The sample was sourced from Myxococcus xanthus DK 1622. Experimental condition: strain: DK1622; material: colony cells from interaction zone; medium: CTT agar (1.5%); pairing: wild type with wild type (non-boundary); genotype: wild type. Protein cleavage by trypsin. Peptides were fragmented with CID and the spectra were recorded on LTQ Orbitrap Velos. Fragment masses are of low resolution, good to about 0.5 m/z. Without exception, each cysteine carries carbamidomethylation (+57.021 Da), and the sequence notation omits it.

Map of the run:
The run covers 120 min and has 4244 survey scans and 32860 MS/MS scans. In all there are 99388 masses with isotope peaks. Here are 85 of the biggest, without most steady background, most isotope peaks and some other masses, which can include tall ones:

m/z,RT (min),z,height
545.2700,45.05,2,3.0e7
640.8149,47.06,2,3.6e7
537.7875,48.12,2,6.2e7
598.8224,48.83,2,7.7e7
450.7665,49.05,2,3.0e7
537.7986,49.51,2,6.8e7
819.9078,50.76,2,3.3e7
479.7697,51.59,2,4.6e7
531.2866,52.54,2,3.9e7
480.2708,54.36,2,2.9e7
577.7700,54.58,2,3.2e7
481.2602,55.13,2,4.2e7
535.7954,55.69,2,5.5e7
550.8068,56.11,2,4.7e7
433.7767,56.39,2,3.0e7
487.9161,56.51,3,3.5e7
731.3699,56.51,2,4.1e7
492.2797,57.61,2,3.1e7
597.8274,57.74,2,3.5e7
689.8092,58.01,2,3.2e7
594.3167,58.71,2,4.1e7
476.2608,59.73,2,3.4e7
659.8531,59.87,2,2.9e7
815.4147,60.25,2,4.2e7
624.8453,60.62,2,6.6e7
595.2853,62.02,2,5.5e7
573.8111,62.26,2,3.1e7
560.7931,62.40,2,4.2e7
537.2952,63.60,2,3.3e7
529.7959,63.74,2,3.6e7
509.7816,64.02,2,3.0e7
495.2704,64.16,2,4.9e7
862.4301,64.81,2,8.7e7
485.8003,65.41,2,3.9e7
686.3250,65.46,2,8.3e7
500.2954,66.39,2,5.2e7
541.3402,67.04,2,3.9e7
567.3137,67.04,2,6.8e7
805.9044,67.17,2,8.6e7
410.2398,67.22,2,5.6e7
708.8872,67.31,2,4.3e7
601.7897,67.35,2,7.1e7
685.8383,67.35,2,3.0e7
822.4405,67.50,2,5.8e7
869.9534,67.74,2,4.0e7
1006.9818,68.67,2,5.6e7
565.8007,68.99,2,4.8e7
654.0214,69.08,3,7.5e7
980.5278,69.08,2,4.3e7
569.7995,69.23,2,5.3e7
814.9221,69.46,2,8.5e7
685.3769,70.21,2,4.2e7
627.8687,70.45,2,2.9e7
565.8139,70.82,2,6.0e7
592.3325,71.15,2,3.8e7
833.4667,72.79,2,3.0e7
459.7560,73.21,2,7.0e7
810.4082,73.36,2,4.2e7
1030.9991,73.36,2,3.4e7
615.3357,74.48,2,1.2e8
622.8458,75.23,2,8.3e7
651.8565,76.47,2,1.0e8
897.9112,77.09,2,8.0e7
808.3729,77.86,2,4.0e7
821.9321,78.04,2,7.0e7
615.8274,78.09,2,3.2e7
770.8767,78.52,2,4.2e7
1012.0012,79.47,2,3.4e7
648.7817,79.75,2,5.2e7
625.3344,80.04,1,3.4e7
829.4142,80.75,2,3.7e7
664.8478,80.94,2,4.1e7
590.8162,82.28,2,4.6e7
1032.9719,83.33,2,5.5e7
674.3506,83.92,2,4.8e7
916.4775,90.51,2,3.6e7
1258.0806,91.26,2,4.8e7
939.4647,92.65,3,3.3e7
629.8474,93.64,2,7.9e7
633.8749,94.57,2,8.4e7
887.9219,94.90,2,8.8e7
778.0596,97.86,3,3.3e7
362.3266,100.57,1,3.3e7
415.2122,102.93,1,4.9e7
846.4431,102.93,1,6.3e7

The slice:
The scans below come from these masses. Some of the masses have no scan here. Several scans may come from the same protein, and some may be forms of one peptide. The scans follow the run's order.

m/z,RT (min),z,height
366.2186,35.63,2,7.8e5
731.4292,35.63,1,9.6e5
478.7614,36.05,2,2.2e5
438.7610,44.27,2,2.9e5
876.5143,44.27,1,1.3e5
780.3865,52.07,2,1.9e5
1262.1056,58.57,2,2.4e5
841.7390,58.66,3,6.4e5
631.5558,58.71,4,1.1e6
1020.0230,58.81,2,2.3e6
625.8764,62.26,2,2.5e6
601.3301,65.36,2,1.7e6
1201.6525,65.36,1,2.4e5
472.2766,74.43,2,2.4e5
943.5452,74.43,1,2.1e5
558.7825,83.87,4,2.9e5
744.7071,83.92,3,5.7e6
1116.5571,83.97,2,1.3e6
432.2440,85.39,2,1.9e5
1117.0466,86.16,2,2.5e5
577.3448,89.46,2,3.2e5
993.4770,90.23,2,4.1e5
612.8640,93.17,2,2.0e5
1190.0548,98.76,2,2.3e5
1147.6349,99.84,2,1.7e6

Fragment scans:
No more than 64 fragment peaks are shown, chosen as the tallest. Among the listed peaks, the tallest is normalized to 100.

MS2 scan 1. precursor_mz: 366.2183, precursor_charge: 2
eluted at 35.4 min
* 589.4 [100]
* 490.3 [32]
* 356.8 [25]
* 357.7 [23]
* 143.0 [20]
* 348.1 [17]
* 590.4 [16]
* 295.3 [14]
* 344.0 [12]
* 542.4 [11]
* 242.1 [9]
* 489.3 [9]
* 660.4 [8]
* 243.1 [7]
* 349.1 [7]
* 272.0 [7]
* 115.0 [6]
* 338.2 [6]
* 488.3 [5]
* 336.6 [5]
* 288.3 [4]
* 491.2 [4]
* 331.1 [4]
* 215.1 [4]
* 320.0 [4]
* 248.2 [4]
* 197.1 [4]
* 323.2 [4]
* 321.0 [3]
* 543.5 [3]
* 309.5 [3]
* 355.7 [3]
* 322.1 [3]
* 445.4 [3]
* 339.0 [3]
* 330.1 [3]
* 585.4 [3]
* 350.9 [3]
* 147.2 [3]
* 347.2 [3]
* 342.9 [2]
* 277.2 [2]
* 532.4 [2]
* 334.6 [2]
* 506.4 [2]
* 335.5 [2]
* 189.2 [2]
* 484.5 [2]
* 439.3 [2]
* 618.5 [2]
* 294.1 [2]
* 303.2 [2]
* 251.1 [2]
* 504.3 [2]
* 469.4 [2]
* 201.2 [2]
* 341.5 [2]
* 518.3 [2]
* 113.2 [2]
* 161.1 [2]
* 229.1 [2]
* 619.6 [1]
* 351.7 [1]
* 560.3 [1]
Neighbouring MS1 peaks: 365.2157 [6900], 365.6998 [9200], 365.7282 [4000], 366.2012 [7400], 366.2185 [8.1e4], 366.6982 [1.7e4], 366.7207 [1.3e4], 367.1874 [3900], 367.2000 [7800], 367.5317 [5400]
Labelled peaks:
m/z 147.2: y1
m/z 248.2: y2
m/z 490.3: y4
m/z 589.4: y5
m/z 295.3: y5(2+)
m/z 660.4: y6
m/z 143.0: b2
m/z 242.1: b3
m/z 585.4: b6
m/z 115.0: a2
m/z 491.2: y4+i
m/z 590.4: y5+i
Suggested sequence: AAVEITK [0.95]

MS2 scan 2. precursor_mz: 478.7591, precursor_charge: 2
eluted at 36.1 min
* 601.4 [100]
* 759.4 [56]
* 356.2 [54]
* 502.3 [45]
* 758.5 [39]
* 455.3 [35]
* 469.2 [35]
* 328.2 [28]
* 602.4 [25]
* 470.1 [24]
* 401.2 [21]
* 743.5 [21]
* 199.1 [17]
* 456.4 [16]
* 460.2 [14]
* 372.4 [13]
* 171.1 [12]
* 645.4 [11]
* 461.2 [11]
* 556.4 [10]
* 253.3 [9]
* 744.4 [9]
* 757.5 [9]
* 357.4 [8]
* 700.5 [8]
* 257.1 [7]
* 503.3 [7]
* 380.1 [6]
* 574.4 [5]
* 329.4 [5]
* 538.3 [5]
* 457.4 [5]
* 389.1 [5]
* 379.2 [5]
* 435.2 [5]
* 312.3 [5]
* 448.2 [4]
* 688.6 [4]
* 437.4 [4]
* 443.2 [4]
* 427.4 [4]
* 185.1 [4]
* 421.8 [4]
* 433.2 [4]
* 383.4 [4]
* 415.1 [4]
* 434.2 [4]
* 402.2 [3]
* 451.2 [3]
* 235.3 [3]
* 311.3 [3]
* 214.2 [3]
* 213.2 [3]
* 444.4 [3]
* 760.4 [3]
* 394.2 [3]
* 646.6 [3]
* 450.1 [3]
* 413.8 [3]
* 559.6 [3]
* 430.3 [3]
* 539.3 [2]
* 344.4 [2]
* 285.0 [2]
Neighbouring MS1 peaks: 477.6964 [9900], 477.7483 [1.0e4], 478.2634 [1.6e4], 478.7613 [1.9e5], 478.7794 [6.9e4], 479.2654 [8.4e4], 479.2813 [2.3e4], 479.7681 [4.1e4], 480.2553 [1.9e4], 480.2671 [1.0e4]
Labelled peaks:
m/z 401.2: y3
m/z 502.3: y4
m/z 601.4: y5
m/z 700.5: y6
m/z 757.5: y7
m/z 257.1: b4
m/z 356.2: b5
m/z 455.3: b6
m/z 556.4: b7
m/z 437.4: b6-H2O
m/z 538.3: b7-H2O
m/z 328.2: a5
m/z 427.4: a6
m/z 357.4: b5+i
m/z 402.2: y3+i
m/z 503.3: y4+i
m/z 539.3: b7-H2O+i
m/z 602.4: y5+i
Suggested sequence: AGAGVVTPER [0.99]

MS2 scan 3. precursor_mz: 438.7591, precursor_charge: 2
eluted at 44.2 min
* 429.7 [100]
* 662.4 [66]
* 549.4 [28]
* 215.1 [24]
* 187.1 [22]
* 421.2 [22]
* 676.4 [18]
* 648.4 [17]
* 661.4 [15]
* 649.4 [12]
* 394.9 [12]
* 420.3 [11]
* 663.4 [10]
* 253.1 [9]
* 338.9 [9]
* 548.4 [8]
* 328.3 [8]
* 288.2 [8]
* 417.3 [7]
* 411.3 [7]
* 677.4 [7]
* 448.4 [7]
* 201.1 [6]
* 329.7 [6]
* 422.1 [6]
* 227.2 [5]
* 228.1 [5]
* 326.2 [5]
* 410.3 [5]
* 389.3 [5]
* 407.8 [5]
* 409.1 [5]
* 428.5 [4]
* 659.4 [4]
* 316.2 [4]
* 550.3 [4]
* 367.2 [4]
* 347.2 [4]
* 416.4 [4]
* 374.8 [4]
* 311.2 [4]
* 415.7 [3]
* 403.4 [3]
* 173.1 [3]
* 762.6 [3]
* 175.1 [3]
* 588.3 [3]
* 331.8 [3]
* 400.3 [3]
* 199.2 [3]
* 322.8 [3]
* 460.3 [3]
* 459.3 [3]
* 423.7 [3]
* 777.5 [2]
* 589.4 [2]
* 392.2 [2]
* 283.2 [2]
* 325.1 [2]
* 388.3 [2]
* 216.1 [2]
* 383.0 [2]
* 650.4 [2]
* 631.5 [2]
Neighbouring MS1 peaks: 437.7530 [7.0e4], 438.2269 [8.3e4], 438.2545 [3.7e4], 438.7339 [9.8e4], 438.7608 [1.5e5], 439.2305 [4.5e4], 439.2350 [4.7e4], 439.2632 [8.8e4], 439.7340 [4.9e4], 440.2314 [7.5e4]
Labelled peaks:
m/z 175.1: y1
m/z 347.2: y3
m/z 549.4: y5
m/z 662.4: y6
m/z 215.1: b2
m/z 328.3: b3
m/z 631.5: b6
m/z 411.3: b4-H2O
m/z 187.1: a2
m/z 429.7: precursor-H2O(2+)
m/z 550.3: y5+i
m/z 663.4: y6+i
Suggested sequence: TLLTTTAR [0.99]

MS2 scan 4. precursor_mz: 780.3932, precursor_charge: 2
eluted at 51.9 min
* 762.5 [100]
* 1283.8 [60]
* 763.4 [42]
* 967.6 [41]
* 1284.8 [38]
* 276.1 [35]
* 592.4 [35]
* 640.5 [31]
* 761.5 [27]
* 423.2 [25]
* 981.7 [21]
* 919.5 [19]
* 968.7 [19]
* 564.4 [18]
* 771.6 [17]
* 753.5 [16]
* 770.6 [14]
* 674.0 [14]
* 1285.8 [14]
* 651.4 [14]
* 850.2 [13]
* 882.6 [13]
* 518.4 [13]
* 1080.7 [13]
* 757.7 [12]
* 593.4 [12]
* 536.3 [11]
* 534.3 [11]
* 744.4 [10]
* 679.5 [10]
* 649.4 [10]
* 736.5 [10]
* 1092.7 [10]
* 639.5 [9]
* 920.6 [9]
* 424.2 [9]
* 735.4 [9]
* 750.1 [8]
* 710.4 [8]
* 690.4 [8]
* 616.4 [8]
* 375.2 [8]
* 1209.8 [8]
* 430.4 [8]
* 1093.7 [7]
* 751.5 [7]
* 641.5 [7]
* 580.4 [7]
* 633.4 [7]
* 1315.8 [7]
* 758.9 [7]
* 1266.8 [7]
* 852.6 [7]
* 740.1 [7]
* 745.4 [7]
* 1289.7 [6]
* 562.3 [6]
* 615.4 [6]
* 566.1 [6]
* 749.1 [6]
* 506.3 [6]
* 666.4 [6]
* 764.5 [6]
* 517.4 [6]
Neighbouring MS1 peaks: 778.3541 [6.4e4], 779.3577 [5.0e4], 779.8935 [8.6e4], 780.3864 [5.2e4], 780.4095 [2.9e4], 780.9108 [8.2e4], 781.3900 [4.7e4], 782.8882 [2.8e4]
Labelled peaks: none
Suggested sequence: unknown

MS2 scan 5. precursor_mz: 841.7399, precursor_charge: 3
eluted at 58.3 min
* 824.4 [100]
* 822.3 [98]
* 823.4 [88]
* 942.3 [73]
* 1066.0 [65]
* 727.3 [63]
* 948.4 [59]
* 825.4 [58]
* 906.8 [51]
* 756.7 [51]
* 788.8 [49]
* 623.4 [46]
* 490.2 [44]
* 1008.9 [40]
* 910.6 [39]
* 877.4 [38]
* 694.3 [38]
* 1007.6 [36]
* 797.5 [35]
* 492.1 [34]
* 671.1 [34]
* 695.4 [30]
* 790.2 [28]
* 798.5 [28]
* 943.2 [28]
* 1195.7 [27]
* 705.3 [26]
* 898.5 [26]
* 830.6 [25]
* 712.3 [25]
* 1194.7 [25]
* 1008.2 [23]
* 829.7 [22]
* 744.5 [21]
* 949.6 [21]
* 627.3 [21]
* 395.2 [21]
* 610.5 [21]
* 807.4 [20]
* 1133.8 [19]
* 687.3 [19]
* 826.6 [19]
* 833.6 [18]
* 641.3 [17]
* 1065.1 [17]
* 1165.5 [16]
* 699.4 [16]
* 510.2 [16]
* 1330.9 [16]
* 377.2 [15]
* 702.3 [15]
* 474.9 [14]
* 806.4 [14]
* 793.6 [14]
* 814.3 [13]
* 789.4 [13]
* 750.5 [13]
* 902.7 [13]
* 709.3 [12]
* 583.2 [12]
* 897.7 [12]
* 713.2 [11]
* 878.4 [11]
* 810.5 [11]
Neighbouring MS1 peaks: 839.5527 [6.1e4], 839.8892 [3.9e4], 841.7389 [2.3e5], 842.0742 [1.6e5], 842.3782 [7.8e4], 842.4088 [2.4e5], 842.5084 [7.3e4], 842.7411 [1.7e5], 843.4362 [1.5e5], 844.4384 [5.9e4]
Labelled peaks:
m/z 490.2: y4
m/z 702.3: y6
m/z 671.1: y12(2+)
m/z 744.5: y13(2+)
m/z 906.8: y16(2+)
m/z 942.3: y17(2+)
m/z 1007.6: y18(2+)
m/z 1065.1: y19(2+)
m/z 1133.8: y20(2+)
m/z 395.2: b3
m/z 510.2: b4
m/z 641.3: b5
m/z 712.3: b6
m/z 377.2: b3-H2O
m/z 492.1: b4-H2O
m/z 694.3: b6-H2O
m/z 822.3: b7-H2O
m/z 1165.5: b10-H2O
m/z 824.4: b15-H2O(2+)
m/z 833.6: b15(2+) or y15-H2O(2+)
m/z 713.2: b6+i
Suggested sequence: EQHDMAQPVFSPAVQRPDEVSR [0.99]

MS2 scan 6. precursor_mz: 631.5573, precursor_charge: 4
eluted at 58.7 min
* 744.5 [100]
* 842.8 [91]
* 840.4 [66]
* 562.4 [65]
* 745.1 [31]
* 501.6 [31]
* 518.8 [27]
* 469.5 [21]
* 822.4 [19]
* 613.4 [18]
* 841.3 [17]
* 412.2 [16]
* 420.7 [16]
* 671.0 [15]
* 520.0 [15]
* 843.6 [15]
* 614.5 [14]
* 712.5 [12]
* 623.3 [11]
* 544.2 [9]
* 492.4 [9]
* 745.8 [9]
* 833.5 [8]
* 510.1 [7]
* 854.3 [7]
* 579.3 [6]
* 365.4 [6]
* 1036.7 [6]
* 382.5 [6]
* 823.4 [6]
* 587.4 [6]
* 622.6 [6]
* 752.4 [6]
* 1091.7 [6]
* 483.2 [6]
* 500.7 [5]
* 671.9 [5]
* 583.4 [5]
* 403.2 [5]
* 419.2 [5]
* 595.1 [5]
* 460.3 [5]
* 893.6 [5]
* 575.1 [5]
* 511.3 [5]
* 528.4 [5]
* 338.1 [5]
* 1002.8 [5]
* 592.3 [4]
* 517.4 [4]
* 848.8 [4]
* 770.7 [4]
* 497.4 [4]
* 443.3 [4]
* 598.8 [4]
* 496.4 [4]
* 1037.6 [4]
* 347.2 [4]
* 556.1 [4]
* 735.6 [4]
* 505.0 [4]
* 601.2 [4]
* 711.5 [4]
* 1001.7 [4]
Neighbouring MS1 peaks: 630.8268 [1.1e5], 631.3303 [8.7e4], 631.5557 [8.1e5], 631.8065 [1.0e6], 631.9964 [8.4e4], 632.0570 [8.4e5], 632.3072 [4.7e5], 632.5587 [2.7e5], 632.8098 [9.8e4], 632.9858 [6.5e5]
Same neutral mass as scan 5, at another charge and at about the same time. Recurring here: that scan's b6, y12(2+) and y13(2+).
Labelled peaks:
m/z 671.0: y12(2+)
m/z 744.5: y13(2+)
m/z 842.8: y15(2+)
m/z 562.4: y15(3+)
m/z 712.5: b6
m/z 840.4: b7
m/z 420.7: b7(2+)
m/z 469.5: b8(2+)
m/z 1036.7: b9
m/z 518.8: b9(2+)
m/z 623.3: b5-H2O
m/z 822.4: b7-H2O
m/z 823.4: b7-H2O+i
m/z 841.3: b7+i
m/z 1037.6: b9+i
Suggested sequence: EQHDMAQPVFSPAVQRPDEVSR [0.90]

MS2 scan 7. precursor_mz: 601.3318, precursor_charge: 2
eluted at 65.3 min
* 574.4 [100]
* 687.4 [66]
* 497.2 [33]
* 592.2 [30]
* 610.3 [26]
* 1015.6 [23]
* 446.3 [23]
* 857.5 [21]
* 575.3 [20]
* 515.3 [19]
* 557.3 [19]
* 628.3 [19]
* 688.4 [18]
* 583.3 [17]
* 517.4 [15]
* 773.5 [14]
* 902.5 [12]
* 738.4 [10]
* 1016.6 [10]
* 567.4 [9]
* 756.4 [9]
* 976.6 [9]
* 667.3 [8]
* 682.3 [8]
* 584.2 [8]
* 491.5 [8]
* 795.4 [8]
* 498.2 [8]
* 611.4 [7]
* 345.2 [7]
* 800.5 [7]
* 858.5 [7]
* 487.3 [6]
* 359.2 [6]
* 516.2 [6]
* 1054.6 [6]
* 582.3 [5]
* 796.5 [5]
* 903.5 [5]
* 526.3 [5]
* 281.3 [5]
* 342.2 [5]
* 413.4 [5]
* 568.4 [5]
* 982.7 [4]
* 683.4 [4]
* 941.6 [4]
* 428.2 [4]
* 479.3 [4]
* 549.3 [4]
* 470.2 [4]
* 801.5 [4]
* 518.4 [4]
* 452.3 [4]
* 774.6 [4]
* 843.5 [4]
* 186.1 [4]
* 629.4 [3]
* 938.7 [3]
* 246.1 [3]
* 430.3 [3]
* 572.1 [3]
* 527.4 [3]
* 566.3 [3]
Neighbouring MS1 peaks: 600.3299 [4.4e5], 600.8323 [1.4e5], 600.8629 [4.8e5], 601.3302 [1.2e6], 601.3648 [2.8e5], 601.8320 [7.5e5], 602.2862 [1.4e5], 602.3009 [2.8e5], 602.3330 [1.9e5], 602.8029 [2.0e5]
Labelled peaks:
m/z 246.1: y2
m/z 359.2: y3
m/z 446.3: y4
m/z 517.4: y5
m/z 574.4: y6
m/z 687.4: y7
m/z 800.5: y8
m/z 857.5: y9
m/z 345.2: b4
m/z 515.3: b6
m/z 628.3: b7
m/z 756.4: b9
m/z 843.5: b10
m/z 342.2: y3-NH3
m/z 428.2: y4-H2O
m/z 557.3: y6-NH3
m/z 497.2: b6-H2O
m/z 610.3: b7-H2O
m/z 667.3: b8-H2O
m/z 738.4: b9-H2O
m/z 938.7: b11-H2O
m/z 487.3: a6
m/z 592.2: precursor-H2O(2+)
m/z 498.2: b6-H2O+i
m/z 516.2: b6+i
m/z 518.4: y5+i
m/z 575.3: y6+i
m/z 611.4: b7-H2O+i
m/z 629.4: b7+i
m/z 688.4: y7+i
m/z 801.5: y8+i
m/z 858.5: y9+i
Suggested sequence: TGGEGLLGASLAR [0.99]

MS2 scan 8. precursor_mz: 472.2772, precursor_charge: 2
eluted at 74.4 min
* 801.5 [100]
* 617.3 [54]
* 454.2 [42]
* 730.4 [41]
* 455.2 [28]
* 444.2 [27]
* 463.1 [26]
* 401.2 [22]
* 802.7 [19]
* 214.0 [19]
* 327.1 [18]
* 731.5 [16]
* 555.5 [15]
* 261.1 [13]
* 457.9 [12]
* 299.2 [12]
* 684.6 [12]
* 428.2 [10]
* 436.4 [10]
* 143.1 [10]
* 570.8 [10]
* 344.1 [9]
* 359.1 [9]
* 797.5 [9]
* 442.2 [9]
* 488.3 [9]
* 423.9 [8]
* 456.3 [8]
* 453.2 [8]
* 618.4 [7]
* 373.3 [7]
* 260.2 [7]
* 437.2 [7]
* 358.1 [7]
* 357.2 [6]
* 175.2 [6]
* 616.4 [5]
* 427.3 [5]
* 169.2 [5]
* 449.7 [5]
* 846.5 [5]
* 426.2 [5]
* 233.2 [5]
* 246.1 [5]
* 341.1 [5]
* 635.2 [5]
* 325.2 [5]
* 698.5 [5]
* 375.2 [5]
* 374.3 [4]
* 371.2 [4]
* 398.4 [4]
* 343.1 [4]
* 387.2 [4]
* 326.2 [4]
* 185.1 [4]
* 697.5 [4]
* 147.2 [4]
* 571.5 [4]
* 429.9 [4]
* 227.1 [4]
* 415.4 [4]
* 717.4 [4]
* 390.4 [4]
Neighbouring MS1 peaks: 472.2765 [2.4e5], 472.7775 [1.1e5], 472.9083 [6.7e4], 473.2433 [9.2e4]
Labelled peaks:
m/z 147.2: y1
m/z 260.2: y2
m/z 373.3: y3
m/z 488.3: y4
m/z 617.3: y5
m/z 730.4: y6
m/z 801.5: y7
m/z 401.2: y7(2+)
m/z 143.1: b2
m/z 214.0: b3
m/z 327.1: b4
m/z 797.5: b8
m/z 299.2: a4
m/z 463.1: precursor-H2O(2+)
m/z 618.4: y5+i
m/z 731.5: y6+i
m/z 802.7: y7+i
Suggested sequence: AAALEDLLK [0.99]

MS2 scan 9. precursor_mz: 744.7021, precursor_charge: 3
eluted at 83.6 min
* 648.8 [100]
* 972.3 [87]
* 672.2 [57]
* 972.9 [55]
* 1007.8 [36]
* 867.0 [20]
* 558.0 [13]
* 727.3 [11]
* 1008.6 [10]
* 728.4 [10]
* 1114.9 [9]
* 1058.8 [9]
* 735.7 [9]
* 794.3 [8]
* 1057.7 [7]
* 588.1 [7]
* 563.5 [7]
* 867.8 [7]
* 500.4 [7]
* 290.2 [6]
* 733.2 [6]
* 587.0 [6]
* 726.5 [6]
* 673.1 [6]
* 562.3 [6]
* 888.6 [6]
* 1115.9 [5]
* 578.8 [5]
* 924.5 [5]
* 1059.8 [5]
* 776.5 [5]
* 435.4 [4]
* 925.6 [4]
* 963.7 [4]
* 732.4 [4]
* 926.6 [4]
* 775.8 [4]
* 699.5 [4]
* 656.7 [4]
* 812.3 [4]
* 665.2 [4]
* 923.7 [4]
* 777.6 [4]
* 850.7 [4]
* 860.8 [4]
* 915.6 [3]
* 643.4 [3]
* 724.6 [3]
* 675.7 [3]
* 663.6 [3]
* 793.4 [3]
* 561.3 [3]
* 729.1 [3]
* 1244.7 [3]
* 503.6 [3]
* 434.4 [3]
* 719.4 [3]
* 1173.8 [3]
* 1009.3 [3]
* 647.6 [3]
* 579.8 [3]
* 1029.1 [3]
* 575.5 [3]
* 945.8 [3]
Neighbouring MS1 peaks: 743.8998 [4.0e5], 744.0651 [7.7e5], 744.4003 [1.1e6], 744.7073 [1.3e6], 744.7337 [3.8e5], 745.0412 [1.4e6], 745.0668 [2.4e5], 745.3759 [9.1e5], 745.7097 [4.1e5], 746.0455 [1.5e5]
Labelled peaks:
m/z 563.5: y5
m/z 793.4: y14(2+)
m/z 867.0: y15(2+)
m/z 923.7: y16(2+)
m/z 972.3: y17(2+)
m/z 648.8: y17(3+)
m/z 1007.8: y18(2+)
m/z 672.2: y18(3+)
m/z 290.2: b3
m/z 500.4: b5
m/z 776.5: b7
m/z 1008.6: y9-H2O
Suggested sequence: AFAPIFEQTSNNHPDIVFGK [0.99]

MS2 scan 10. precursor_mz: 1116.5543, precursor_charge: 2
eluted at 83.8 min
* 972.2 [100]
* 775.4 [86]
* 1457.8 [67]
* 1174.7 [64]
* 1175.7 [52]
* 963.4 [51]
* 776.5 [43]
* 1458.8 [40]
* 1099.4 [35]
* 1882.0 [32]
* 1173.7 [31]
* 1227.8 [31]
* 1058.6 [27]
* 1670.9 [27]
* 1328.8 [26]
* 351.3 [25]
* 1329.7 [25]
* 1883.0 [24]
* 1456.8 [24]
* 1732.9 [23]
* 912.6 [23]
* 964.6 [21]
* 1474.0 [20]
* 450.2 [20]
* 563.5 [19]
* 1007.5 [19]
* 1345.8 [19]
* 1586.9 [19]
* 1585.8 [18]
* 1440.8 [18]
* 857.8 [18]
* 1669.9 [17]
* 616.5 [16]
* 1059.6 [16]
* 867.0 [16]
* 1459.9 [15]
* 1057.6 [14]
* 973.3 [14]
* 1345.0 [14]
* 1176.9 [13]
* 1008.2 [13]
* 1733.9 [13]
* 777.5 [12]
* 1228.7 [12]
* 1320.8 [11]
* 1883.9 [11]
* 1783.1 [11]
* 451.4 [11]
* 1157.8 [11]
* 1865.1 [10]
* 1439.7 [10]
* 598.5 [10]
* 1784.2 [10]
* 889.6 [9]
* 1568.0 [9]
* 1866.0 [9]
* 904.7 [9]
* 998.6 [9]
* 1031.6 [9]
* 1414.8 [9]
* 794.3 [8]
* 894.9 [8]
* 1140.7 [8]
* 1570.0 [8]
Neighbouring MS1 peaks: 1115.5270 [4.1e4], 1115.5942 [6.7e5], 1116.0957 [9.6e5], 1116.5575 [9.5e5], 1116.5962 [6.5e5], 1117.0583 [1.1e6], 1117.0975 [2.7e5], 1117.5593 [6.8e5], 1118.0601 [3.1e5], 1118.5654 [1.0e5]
The same neutral mass as scan 9, at another charge and at about the same time. Recurring here: that scan's y5, y15(2+), y17(2+) and y18(2+).
Labelled peaks:
m/z 351.3: y3
m/z 450.2: y4
m/z 563.5: y5
m/z 775.4: y7
m/z 912.6: y8
m/z 1140.7: y10
m/z 1227.8: y11
m/z 1328.8: y12
m/z 1456.8: y13
m/z 1585.8: y14
m/z 1732.9: y15
m/z 867.0: y15(2+)
m/z 972.2: y17(2+)
m/z 1007.5: y18(2+)
m/z 904.7: b8
m/z 1320.8: b12
m/z 1457.8: b13
m/z 1669.9: b15
m/z 1783.1: b16
m/z 1882.0: b17
m/z 1439.7: b13-H2O or y13-NH3
m/z 1228.7: y11+i
m/z 1329.7: y12+i
m/z 1458.8: b13+i
m/z 1586.9: y14+i
m/z 1733.9: y15+i
m/z 1784.2: b16+i
m/z 1883.0: b17+i
Suggested sequence: AFAPIFEQTSNNHPDIVFGK [0.99]

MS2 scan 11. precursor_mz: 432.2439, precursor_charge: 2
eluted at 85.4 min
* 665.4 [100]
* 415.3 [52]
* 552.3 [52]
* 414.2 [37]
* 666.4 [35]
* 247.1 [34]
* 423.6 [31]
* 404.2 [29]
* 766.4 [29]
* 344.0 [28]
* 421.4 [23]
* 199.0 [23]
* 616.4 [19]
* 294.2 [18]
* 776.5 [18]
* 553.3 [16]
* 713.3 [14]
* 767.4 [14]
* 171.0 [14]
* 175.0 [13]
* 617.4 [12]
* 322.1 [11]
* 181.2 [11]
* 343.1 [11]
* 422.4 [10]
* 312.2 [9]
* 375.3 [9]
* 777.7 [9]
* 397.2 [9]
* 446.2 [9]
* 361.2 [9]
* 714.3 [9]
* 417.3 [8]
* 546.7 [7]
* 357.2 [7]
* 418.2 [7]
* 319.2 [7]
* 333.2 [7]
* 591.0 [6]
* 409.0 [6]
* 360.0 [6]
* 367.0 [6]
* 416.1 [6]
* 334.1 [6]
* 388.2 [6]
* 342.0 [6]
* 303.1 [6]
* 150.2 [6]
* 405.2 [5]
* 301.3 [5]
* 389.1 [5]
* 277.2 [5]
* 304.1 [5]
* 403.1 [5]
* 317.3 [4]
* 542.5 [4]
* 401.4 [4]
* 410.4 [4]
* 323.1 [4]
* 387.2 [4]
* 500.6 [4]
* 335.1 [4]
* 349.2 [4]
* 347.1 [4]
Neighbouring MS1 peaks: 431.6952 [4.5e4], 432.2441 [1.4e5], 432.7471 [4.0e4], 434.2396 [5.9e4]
Labelled peaks:
m/z 175.0: y1
m/z 322.1: y2
m/z 421.4: y3
m/z 552.3: y4
m/z 665.4: y5
m/z 333.2: y5(2+)
m/z 766.4: y6
m/z 199.0: b2
m/z 312.2: b3
m/z 542.5: b5
m/z 404.2: y3-NH3
m/z 181.2: b2-H2O
m/z 294.2: b3-H2O
m/z 171.0: a2
m/z 423.6: precursor-H2O(2+)
m/z 405.2: y3-NH3+i
m/z 553.3: y4+i
m/z 666.4: y5+i
m/z 767.4: y6+i
Suggested sequence: PTLMVFR [0.99]

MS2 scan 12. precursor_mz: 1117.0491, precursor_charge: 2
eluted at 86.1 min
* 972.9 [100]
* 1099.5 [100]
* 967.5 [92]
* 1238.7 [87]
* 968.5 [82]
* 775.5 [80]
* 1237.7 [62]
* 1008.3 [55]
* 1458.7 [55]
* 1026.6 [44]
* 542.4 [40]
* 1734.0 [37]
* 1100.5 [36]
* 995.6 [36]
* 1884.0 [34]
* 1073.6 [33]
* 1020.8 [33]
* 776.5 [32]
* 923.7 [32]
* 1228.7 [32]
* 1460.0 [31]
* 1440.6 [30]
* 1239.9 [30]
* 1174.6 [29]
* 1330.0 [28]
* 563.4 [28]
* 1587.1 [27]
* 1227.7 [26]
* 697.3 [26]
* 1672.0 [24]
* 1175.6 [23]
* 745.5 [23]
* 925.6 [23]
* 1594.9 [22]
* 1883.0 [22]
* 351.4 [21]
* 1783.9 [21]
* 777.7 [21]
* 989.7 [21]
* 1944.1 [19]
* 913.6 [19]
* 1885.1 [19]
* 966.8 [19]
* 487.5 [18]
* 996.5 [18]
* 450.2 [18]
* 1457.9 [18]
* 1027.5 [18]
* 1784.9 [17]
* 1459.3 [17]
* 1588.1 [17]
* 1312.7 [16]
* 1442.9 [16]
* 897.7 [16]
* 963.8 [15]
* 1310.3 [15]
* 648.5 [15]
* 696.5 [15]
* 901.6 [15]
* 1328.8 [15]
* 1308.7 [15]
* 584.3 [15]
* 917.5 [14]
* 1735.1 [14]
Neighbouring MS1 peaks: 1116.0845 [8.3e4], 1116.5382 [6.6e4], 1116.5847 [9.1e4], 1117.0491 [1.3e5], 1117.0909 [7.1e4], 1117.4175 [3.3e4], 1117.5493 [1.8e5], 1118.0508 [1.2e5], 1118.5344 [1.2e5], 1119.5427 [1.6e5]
Labelled peaks:
m/z 351.4: y3
m/z 450.2: y4
m/z 563.4: y5
m/z 775.5: y7
m/z 1026.6: y9
m/z 1228.7: y11
m/z 1457.9: y13
m/z 1734.0: y15
m/z 1944.1: y17
m/z 972.9: y17(2+)
m/z 1008.3: y18(2+)
m/z 1458.7: b13
m/z 1783.9: b16
m/z 1883.0: b17
m/z 1312.7: y12-NH3
m/z 963.8: y17-H2O(2+)
m/z 1027.5: y9+i
m/z 1735.1: y15+i
m/z 1784.9: b16+i
Suggested sequence: AFAPIFEQTSN[Deamidated]NHPDIVFGK [0.45]; else AFAPIFEQTSNN[Deamidated]HPDIVFGK [0.25]; else AFAPIFEQ[Deamidated]TSNNHPDIVFGK [0.20]
These differ only in where the modification sits.

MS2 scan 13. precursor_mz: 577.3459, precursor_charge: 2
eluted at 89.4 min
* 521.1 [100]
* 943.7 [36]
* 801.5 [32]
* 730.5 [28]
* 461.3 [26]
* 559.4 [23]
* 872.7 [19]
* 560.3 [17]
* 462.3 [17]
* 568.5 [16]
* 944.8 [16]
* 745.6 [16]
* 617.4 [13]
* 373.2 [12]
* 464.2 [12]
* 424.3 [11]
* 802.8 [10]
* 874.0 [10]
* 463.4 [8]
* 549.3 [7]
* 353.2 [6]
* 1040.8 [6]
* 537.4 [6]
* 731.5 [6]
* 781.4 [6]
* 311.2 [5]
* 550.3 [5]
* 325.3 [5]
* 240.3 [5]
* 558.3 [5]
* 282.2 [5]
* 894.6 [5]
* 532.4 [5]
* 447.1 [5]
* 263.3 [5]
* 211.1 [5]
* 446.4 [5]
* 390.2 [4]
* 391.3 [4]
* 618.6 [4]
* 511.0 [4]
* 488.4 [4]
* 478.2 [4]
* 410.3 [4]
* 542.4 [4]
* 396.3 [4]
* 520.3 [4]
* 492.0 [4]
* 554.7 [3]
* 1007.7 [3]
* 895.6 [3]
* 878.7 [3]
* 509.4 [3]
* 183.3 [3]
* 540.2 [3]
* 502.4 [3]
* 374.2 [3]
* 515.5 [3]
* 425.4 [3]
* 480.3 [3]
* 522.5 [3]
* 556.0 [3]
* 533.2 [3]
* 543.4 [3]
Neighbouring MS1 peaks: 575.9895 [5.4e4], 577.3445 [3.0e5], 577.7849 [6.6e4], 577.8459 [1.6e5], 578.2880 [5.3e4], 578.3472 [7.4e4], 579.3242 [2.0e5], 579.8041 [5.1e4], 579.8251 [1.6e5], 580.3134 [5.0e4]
Against scan 8, the neutral mass is about 210.14 Da heavier. The peaks in common include that scan's y3, y4, y5, y6 and y7. Shifted by that mass: scan 8's b2 to 353.2 (b4 here), b3 to 424.3 (b5 here), b4 to 537.4 (b6 here), b8 to 1007.7 (b10 here).
Labelled peaks:
m/z 373.2: y3
m/z 488.4: y4
m/z 617.4: y5
m/z 730.5: y6
m/z 801.5: y7
m/z 872.7: y8
m/z 943.7: y9
m/z 1040.8: y10
m/z 521.1: y10(2+)
m/z 211.1: b2
m/z 282.2: b3
m/z 353.2: b4
m/z 424.3: b5
m/z 537.4: b6
m/z 781.4: b8
m/z 894.6: b9
m/z 1007.7: b10
m/z 183.3: a2
m/z 325.3: a4
m/z 396.3: a5
m/z 509.4: a6
m/z 568.5: precursor-H2O(2+)
m/z 374.2: y3+i
m/z 425.4: b5+i
m/z 731.5: y6+i
m/z 895.6: b9+i
m/z 944.8: y9+i
Suggested sequence: LPAAALEDLLK [0.99]

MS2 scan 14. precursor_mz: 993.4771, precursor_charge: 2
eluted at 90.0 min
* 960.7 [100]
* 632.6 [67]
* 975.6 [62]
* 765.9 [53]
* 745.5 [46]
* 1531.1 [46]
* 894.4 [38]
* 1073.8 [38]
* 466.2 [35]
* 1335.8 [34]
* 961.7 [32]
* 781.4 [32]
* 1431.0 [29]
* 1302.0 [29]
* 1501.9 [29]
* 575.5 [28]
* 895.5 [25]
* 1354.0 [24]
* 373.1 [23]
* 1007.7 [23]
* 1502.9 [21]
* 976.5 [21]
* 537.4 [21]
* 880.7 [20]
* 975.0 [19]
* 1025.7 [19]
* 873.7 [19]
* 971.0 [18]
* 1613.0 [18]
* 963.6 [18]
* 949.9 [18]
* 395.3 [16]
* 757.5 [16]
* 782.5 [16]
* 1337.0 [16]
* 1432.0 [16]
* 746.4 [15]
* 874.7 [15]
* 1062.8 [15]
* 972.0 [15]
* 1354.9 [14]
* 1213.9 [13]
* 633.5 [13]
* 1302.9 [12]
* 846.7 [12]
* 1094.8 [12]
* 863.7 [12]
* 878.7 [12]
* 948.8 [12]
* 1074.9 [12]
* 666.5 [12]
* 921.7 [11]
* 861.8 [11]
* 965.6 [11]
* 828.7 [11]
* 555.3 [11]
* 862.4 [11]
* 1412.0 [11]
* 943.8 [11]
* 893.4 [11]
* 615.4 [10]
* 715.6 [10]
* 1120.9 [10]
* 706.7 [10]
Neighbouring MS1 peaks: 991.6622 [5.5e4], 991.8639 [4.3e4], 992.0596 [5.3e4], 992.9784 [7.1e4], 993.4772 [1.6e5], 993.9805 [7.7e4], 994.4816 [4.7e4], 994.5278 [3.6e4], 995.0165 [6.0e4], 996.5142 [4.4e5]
Labelled peaks:
m/z 575.5: y5
m/z 632.6: y6
m/z 745.5: y7
m/z 873.7: y8
m/z 960.7: y9
m/z 1073.8: y10
m/z 1302.0: y12
m/z 1431.0: y13
m/z 1501.9: y14
m/z 1025.7: b10
m/z 1354.0: b13
m/z 1613.0: b16
m/z 666.5: b7-H2O
m/z 1007.7: b10-H2O
m/z 1094.8: b11-H2O
m/z 1335.8: b13-H2O
m/z 537.4: b6-H2O or y10(2+)
m/z 633.5: y6+i
m/z 746.4: y7+i
m/z 961.7: y9+i
m/z 1074.9: y10+i
m/z 1302.9: y12+i
m/z 1337.0: b13-H2O+i
m/z 1354.9: b13+i
m/z 1432.0: y13+i
m/z 1502.9: y14+i
Suggested sequence: EPDAAAEDLLSQLGSDTPR with an M+1 precursor [0.99]

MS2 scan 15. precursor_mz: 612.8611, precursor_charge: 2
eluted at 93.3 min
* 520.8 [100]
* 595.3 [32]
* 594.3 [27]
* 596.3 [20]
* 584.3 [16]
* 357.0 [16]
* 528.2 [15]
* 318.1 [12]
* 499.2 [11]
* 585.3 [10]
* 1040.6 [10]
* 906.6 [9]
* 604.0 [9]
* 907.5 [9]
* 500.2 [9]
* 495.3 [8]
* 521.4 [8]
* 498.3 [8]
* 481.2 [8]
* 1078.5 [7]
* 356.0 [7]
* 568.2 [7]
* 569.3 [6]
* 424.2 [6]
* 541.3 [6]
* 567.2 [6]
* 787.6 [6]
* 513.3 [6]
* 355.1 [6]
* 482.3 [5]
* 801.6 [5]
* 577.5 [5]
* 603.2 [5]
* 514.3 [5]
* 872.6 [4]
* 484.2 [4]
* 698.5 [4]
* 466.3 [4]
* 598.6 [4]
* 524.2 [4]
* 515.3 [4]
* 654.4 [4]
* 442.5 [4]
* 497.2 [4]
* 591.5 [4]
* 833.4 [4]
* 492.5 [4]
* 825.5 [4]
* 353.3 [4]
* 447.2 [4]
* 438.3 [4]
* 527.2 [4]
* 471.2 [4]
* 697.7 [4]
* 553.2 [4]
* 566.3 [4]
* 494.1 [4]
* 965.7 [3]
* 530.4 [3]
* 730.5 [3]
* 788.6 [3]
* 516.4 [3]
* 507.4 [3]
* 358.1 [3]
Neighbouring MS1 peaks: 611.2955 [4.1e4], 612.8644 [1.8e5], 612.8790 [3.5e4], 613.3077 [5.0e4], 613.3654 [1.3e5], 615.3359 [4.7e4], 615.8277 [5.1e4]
Compared with scan 13, this peptide measures about 71.03 Da heavier. Recurring here: scan 13's y6, y8, y10 and y10(2+). Shifted by that mass: that scan's b3 to 353.3 (b4 here), b4 to 424.2 (b5 here), b5 to 495.3 (b6 here), b9 to 965.7 (b10 here), b10 to 1078.5 (b11 here).
Labelled peaks:
m/z 730.5: y6
m/z 872.6: y8
m/z 1040.6: y10
m/z 520.8: y10(2+)
m/z 353.3: b4
m/z 424.2: b5
m/z 495.3: b6
m/z 965.7: b10
m/z 1078.5: b11
m/z 471.2: y4-NH3
m/z 604.0: precursor-H2O(2+)
Suggested sequence: ALPAAALEDLLK [0.99]

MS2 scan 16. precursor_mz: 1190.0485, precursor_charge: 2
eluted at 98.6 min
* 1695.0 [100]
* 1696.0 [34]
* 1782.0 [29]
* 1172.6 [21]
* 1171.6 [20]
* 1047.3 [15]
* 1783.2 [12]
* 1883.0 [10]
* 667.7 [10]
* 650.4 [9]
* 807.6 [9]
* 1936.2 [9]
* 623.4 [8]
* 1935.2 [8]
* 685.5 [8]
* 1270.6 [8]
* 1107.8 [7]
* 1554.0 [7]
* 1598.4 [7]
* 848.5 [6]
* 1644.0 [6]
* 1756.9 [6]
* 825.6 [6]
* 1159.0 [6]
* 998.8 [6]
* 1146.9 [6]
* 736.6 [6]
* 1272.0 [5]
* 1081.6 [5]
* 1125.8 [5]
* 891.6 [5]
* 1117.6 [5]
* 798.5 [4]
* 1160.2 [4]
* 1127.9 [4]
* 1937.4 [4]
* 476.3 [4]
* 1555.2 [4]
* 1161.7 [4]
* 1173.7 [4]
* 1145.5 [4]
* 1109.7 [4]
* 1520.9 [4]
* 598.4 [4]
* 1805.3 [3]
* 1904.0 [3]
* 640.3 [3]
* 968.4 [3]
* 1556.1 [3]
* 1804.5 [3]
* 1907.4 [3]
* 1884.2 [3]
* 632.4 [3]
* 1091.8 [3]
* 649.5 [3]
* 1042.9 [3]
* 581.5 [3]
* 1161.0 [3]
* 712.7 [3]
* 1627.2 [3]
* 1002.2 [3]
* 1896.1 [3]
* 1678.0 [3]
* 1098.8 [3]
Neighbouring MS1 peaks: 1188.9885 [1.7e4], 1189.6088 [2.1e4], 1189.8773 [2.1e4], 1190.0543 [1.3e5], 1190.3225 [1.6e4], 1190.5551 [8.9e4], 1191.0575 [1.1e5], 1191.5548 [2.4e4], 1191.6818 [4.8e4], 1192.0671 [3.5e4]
Labelled peaks:
m/z 476.3: y3
m/z 623.4: y4
m/z 736.6: y5
m/z 807.6: y6
m/z 1107.8: y8
m/z 1270.6: y9
m/z 1695.0: y13
m/z 1782.0: y14
m/z 891.6: y14(2+)
m/z 1883.0: y15
m/z 998.8: y16(2+)
m/z 1047.3: y17(2+)
m/z 598.4: b6
m/z 685.5: b7
m/z 1109.7: b11
m/z 1644.0: b15
m/z 1756.9: b16
m/z 1904.0: b17
m/z 1678.0: y13-NH3
m/z 581.5: b6-NH3
m/z 1091.8: b11-H2O
m/z 1081.6: a11
m/z 1696.0: y13+i
m/z 1884.2: y15+i
Suggested sequence: DGNPLTSPPTEYNWALFWDR [0.60]; else DGNPLTSPPTEYNWAIFWDR [0.35]
These differ only by I and L, which have the same mass.

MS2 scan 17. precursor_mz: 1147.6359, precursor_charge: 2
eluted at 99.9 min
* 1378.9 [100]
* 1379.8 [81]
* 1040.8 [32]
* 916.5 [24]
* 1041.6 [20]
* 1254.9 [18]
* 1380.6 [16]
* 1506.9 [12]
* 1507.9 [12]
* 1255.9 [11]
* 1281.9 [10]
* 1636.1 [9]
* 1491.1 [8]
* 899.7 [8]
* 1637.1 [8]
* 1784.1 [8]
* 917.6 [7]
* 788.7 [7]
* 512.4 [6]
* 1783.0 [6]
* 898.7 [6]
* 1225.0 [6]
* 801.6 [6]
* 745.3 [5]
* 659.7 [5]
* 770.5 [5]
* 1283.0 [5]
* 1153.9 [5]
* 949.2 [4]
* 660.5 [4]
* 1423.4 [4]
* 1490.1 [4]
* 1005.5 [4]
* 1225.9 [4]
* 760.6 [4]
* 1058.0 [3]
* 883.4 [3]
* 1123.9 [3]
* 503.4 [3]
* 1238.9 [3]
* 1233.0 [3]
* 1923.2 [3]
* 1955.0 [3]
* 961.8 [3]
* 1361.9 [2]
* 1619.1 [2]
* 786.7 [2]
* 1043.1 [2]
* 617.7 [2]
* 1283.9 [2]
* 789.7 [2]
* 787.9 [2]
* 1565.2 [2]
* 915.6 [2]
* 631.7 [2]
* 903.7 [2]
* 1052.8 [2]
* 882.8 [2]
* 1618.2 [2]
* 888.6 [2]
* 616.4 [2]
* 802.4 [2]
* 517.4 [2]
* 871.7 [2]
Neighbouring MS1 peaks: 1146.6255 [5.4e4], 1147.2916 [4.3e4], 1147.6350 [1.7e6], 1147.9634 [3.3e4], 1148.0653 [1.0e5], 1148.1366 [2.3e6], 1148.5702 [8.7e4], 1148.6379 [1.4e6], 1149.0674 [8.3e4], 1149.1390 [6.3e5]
Compared with scan 13, the neutral mass is about 1140.58 Da heavier. Recurring here: scan 13's y7 and y10. Shifted by that mass: that scan's b5 to 1565.2 (b16 here).
Labelled peaks:
m/z 801.6: y7
m/z 1040.8: y10
m/z 1153.9: y11
m/z 1225.0: y12
m/z 1281.9: y13
m/z 1378.9: y14
m/z 1506.9: y15
m/z 1636.1: y16
m/z 1783.0: y17
m/z 512.4: b5
m/z 659.7: b6
m/z 788.7: b7
m/z 916.5: b8
m/z 1254.9: b12
m/z 1565.2: b16
m/z 1361.9: y14-NH3
m/z 1490.1: y15-NH3
m/z 1619.1: y16-NH3
m/z 770.5: b7-H2O
m/z 898.7: b8-H2O
m/z 899.7: b8-NH3
m/z 1123.9: b11-H2O
m/z 631.7: a6
m/z 760.6: a7
m/z 888.6: a8
m/z 789.7: b7+i
m/z 802.4: y7+i
m/z 917.6: b8+i
m/z 1225.9: y12+i
m/z 1255.9: b12+i
m/z 1283.0: y13+i
m/z 1379.8: y14+i
m/z 1507.9: y15+i
m/z 1637.1: y16+i
m/z 1784.1: y17+i
Suggested sequence: DGILLFEQPGALPAAALEDLLK [0.99]

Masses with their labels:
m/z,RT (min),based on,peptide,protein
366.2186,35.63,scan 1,AAVEITK,trx
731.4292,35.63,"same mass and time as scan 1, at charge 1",AAVEITK,trx
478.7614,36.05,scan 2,AGAGVVTPER,Uncharacterized protein (Q1CZC2)
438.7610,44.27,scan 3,TLLTTTAR,Uncharacterized protein (Q1CZC2)
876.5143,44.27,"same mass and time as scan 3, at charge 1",TLLTTTAR,Uncharacterized protein (Q1CZC2)
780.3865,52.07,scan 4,unknown,-
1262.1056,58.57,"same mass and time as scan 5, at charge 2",EQHDMAQPVFSPAVQRPDEVSR,Uncharacterized protein (Q1CZC2)
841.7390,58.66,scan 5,EQHDMAQPVFSPAVQRPDEVSR,Uncharacterized protein (Q1CZC2)
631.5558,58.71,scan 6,EQHDMAQPVFSPAVQRPDEVSR,Uncharacterized protein (Q1CZC2)
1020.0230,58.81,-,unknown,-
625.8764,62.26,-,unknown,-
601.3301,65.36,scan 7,TGGEGLLGASLAR,Uncharacterized protein (Q1CZC2)
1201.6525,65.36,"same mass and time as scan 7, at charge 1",TGGEGLLGASLAR,Uncharacterized protein (Q1CZC2)
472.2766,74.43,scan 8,AAALEDLLK,trx
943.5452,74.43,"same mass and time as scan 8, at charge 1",AAALEDLLK,trx
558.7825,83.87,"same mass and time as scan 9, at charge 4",AFAPIFEQTSNNHPDIVFGK,trx
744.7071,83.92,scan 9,AFAPIFEQTSNNHPDIVFGK,trx
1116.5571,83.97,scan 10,AFAPIFEQTSNNHPDIVFGK,trx
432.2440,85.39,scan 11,PTLMVFR,trx
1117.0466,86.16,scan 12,AFAPIFEQTSN[Deamidated]NHPDIVFGK (site uncertain),trx
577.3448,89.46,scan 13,LPAAALEDLLK,trx
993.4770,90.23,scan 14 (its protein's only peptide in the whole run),EPDAAAEDLLSQLGSDTPR with an M+1 precursor,FIST domain protein (Q1DEC3) (rests on one peptide)
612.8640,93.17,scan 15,ALPAAALEDLLK,trx
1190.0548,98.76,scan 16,DGNPLTSPPTEYNWALFWDR (I or L uncertain),Uncharacterized protein (Q1CZC2)
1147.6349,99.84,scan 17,DGILLFEQPGALPAAALEDLLK,trx

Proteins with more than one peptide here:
- Scans 1, 8, 9, 10, 11, 12, 13, 15 and 17: 7 peptides of Thioredoxin (trx, Q1CXA8). These scans cover residues 2-8, 35-54 and 73-101 of its 125 residues.
- Scans 2, 3, 5, 6, 7 and 16: 5 peptides of Uncharacterized protein (MXAN_6116, Q1CZC2). These scans cover residues 82-94, 162-169, 220-229, 311-332 and 365-384 of its 419 residues.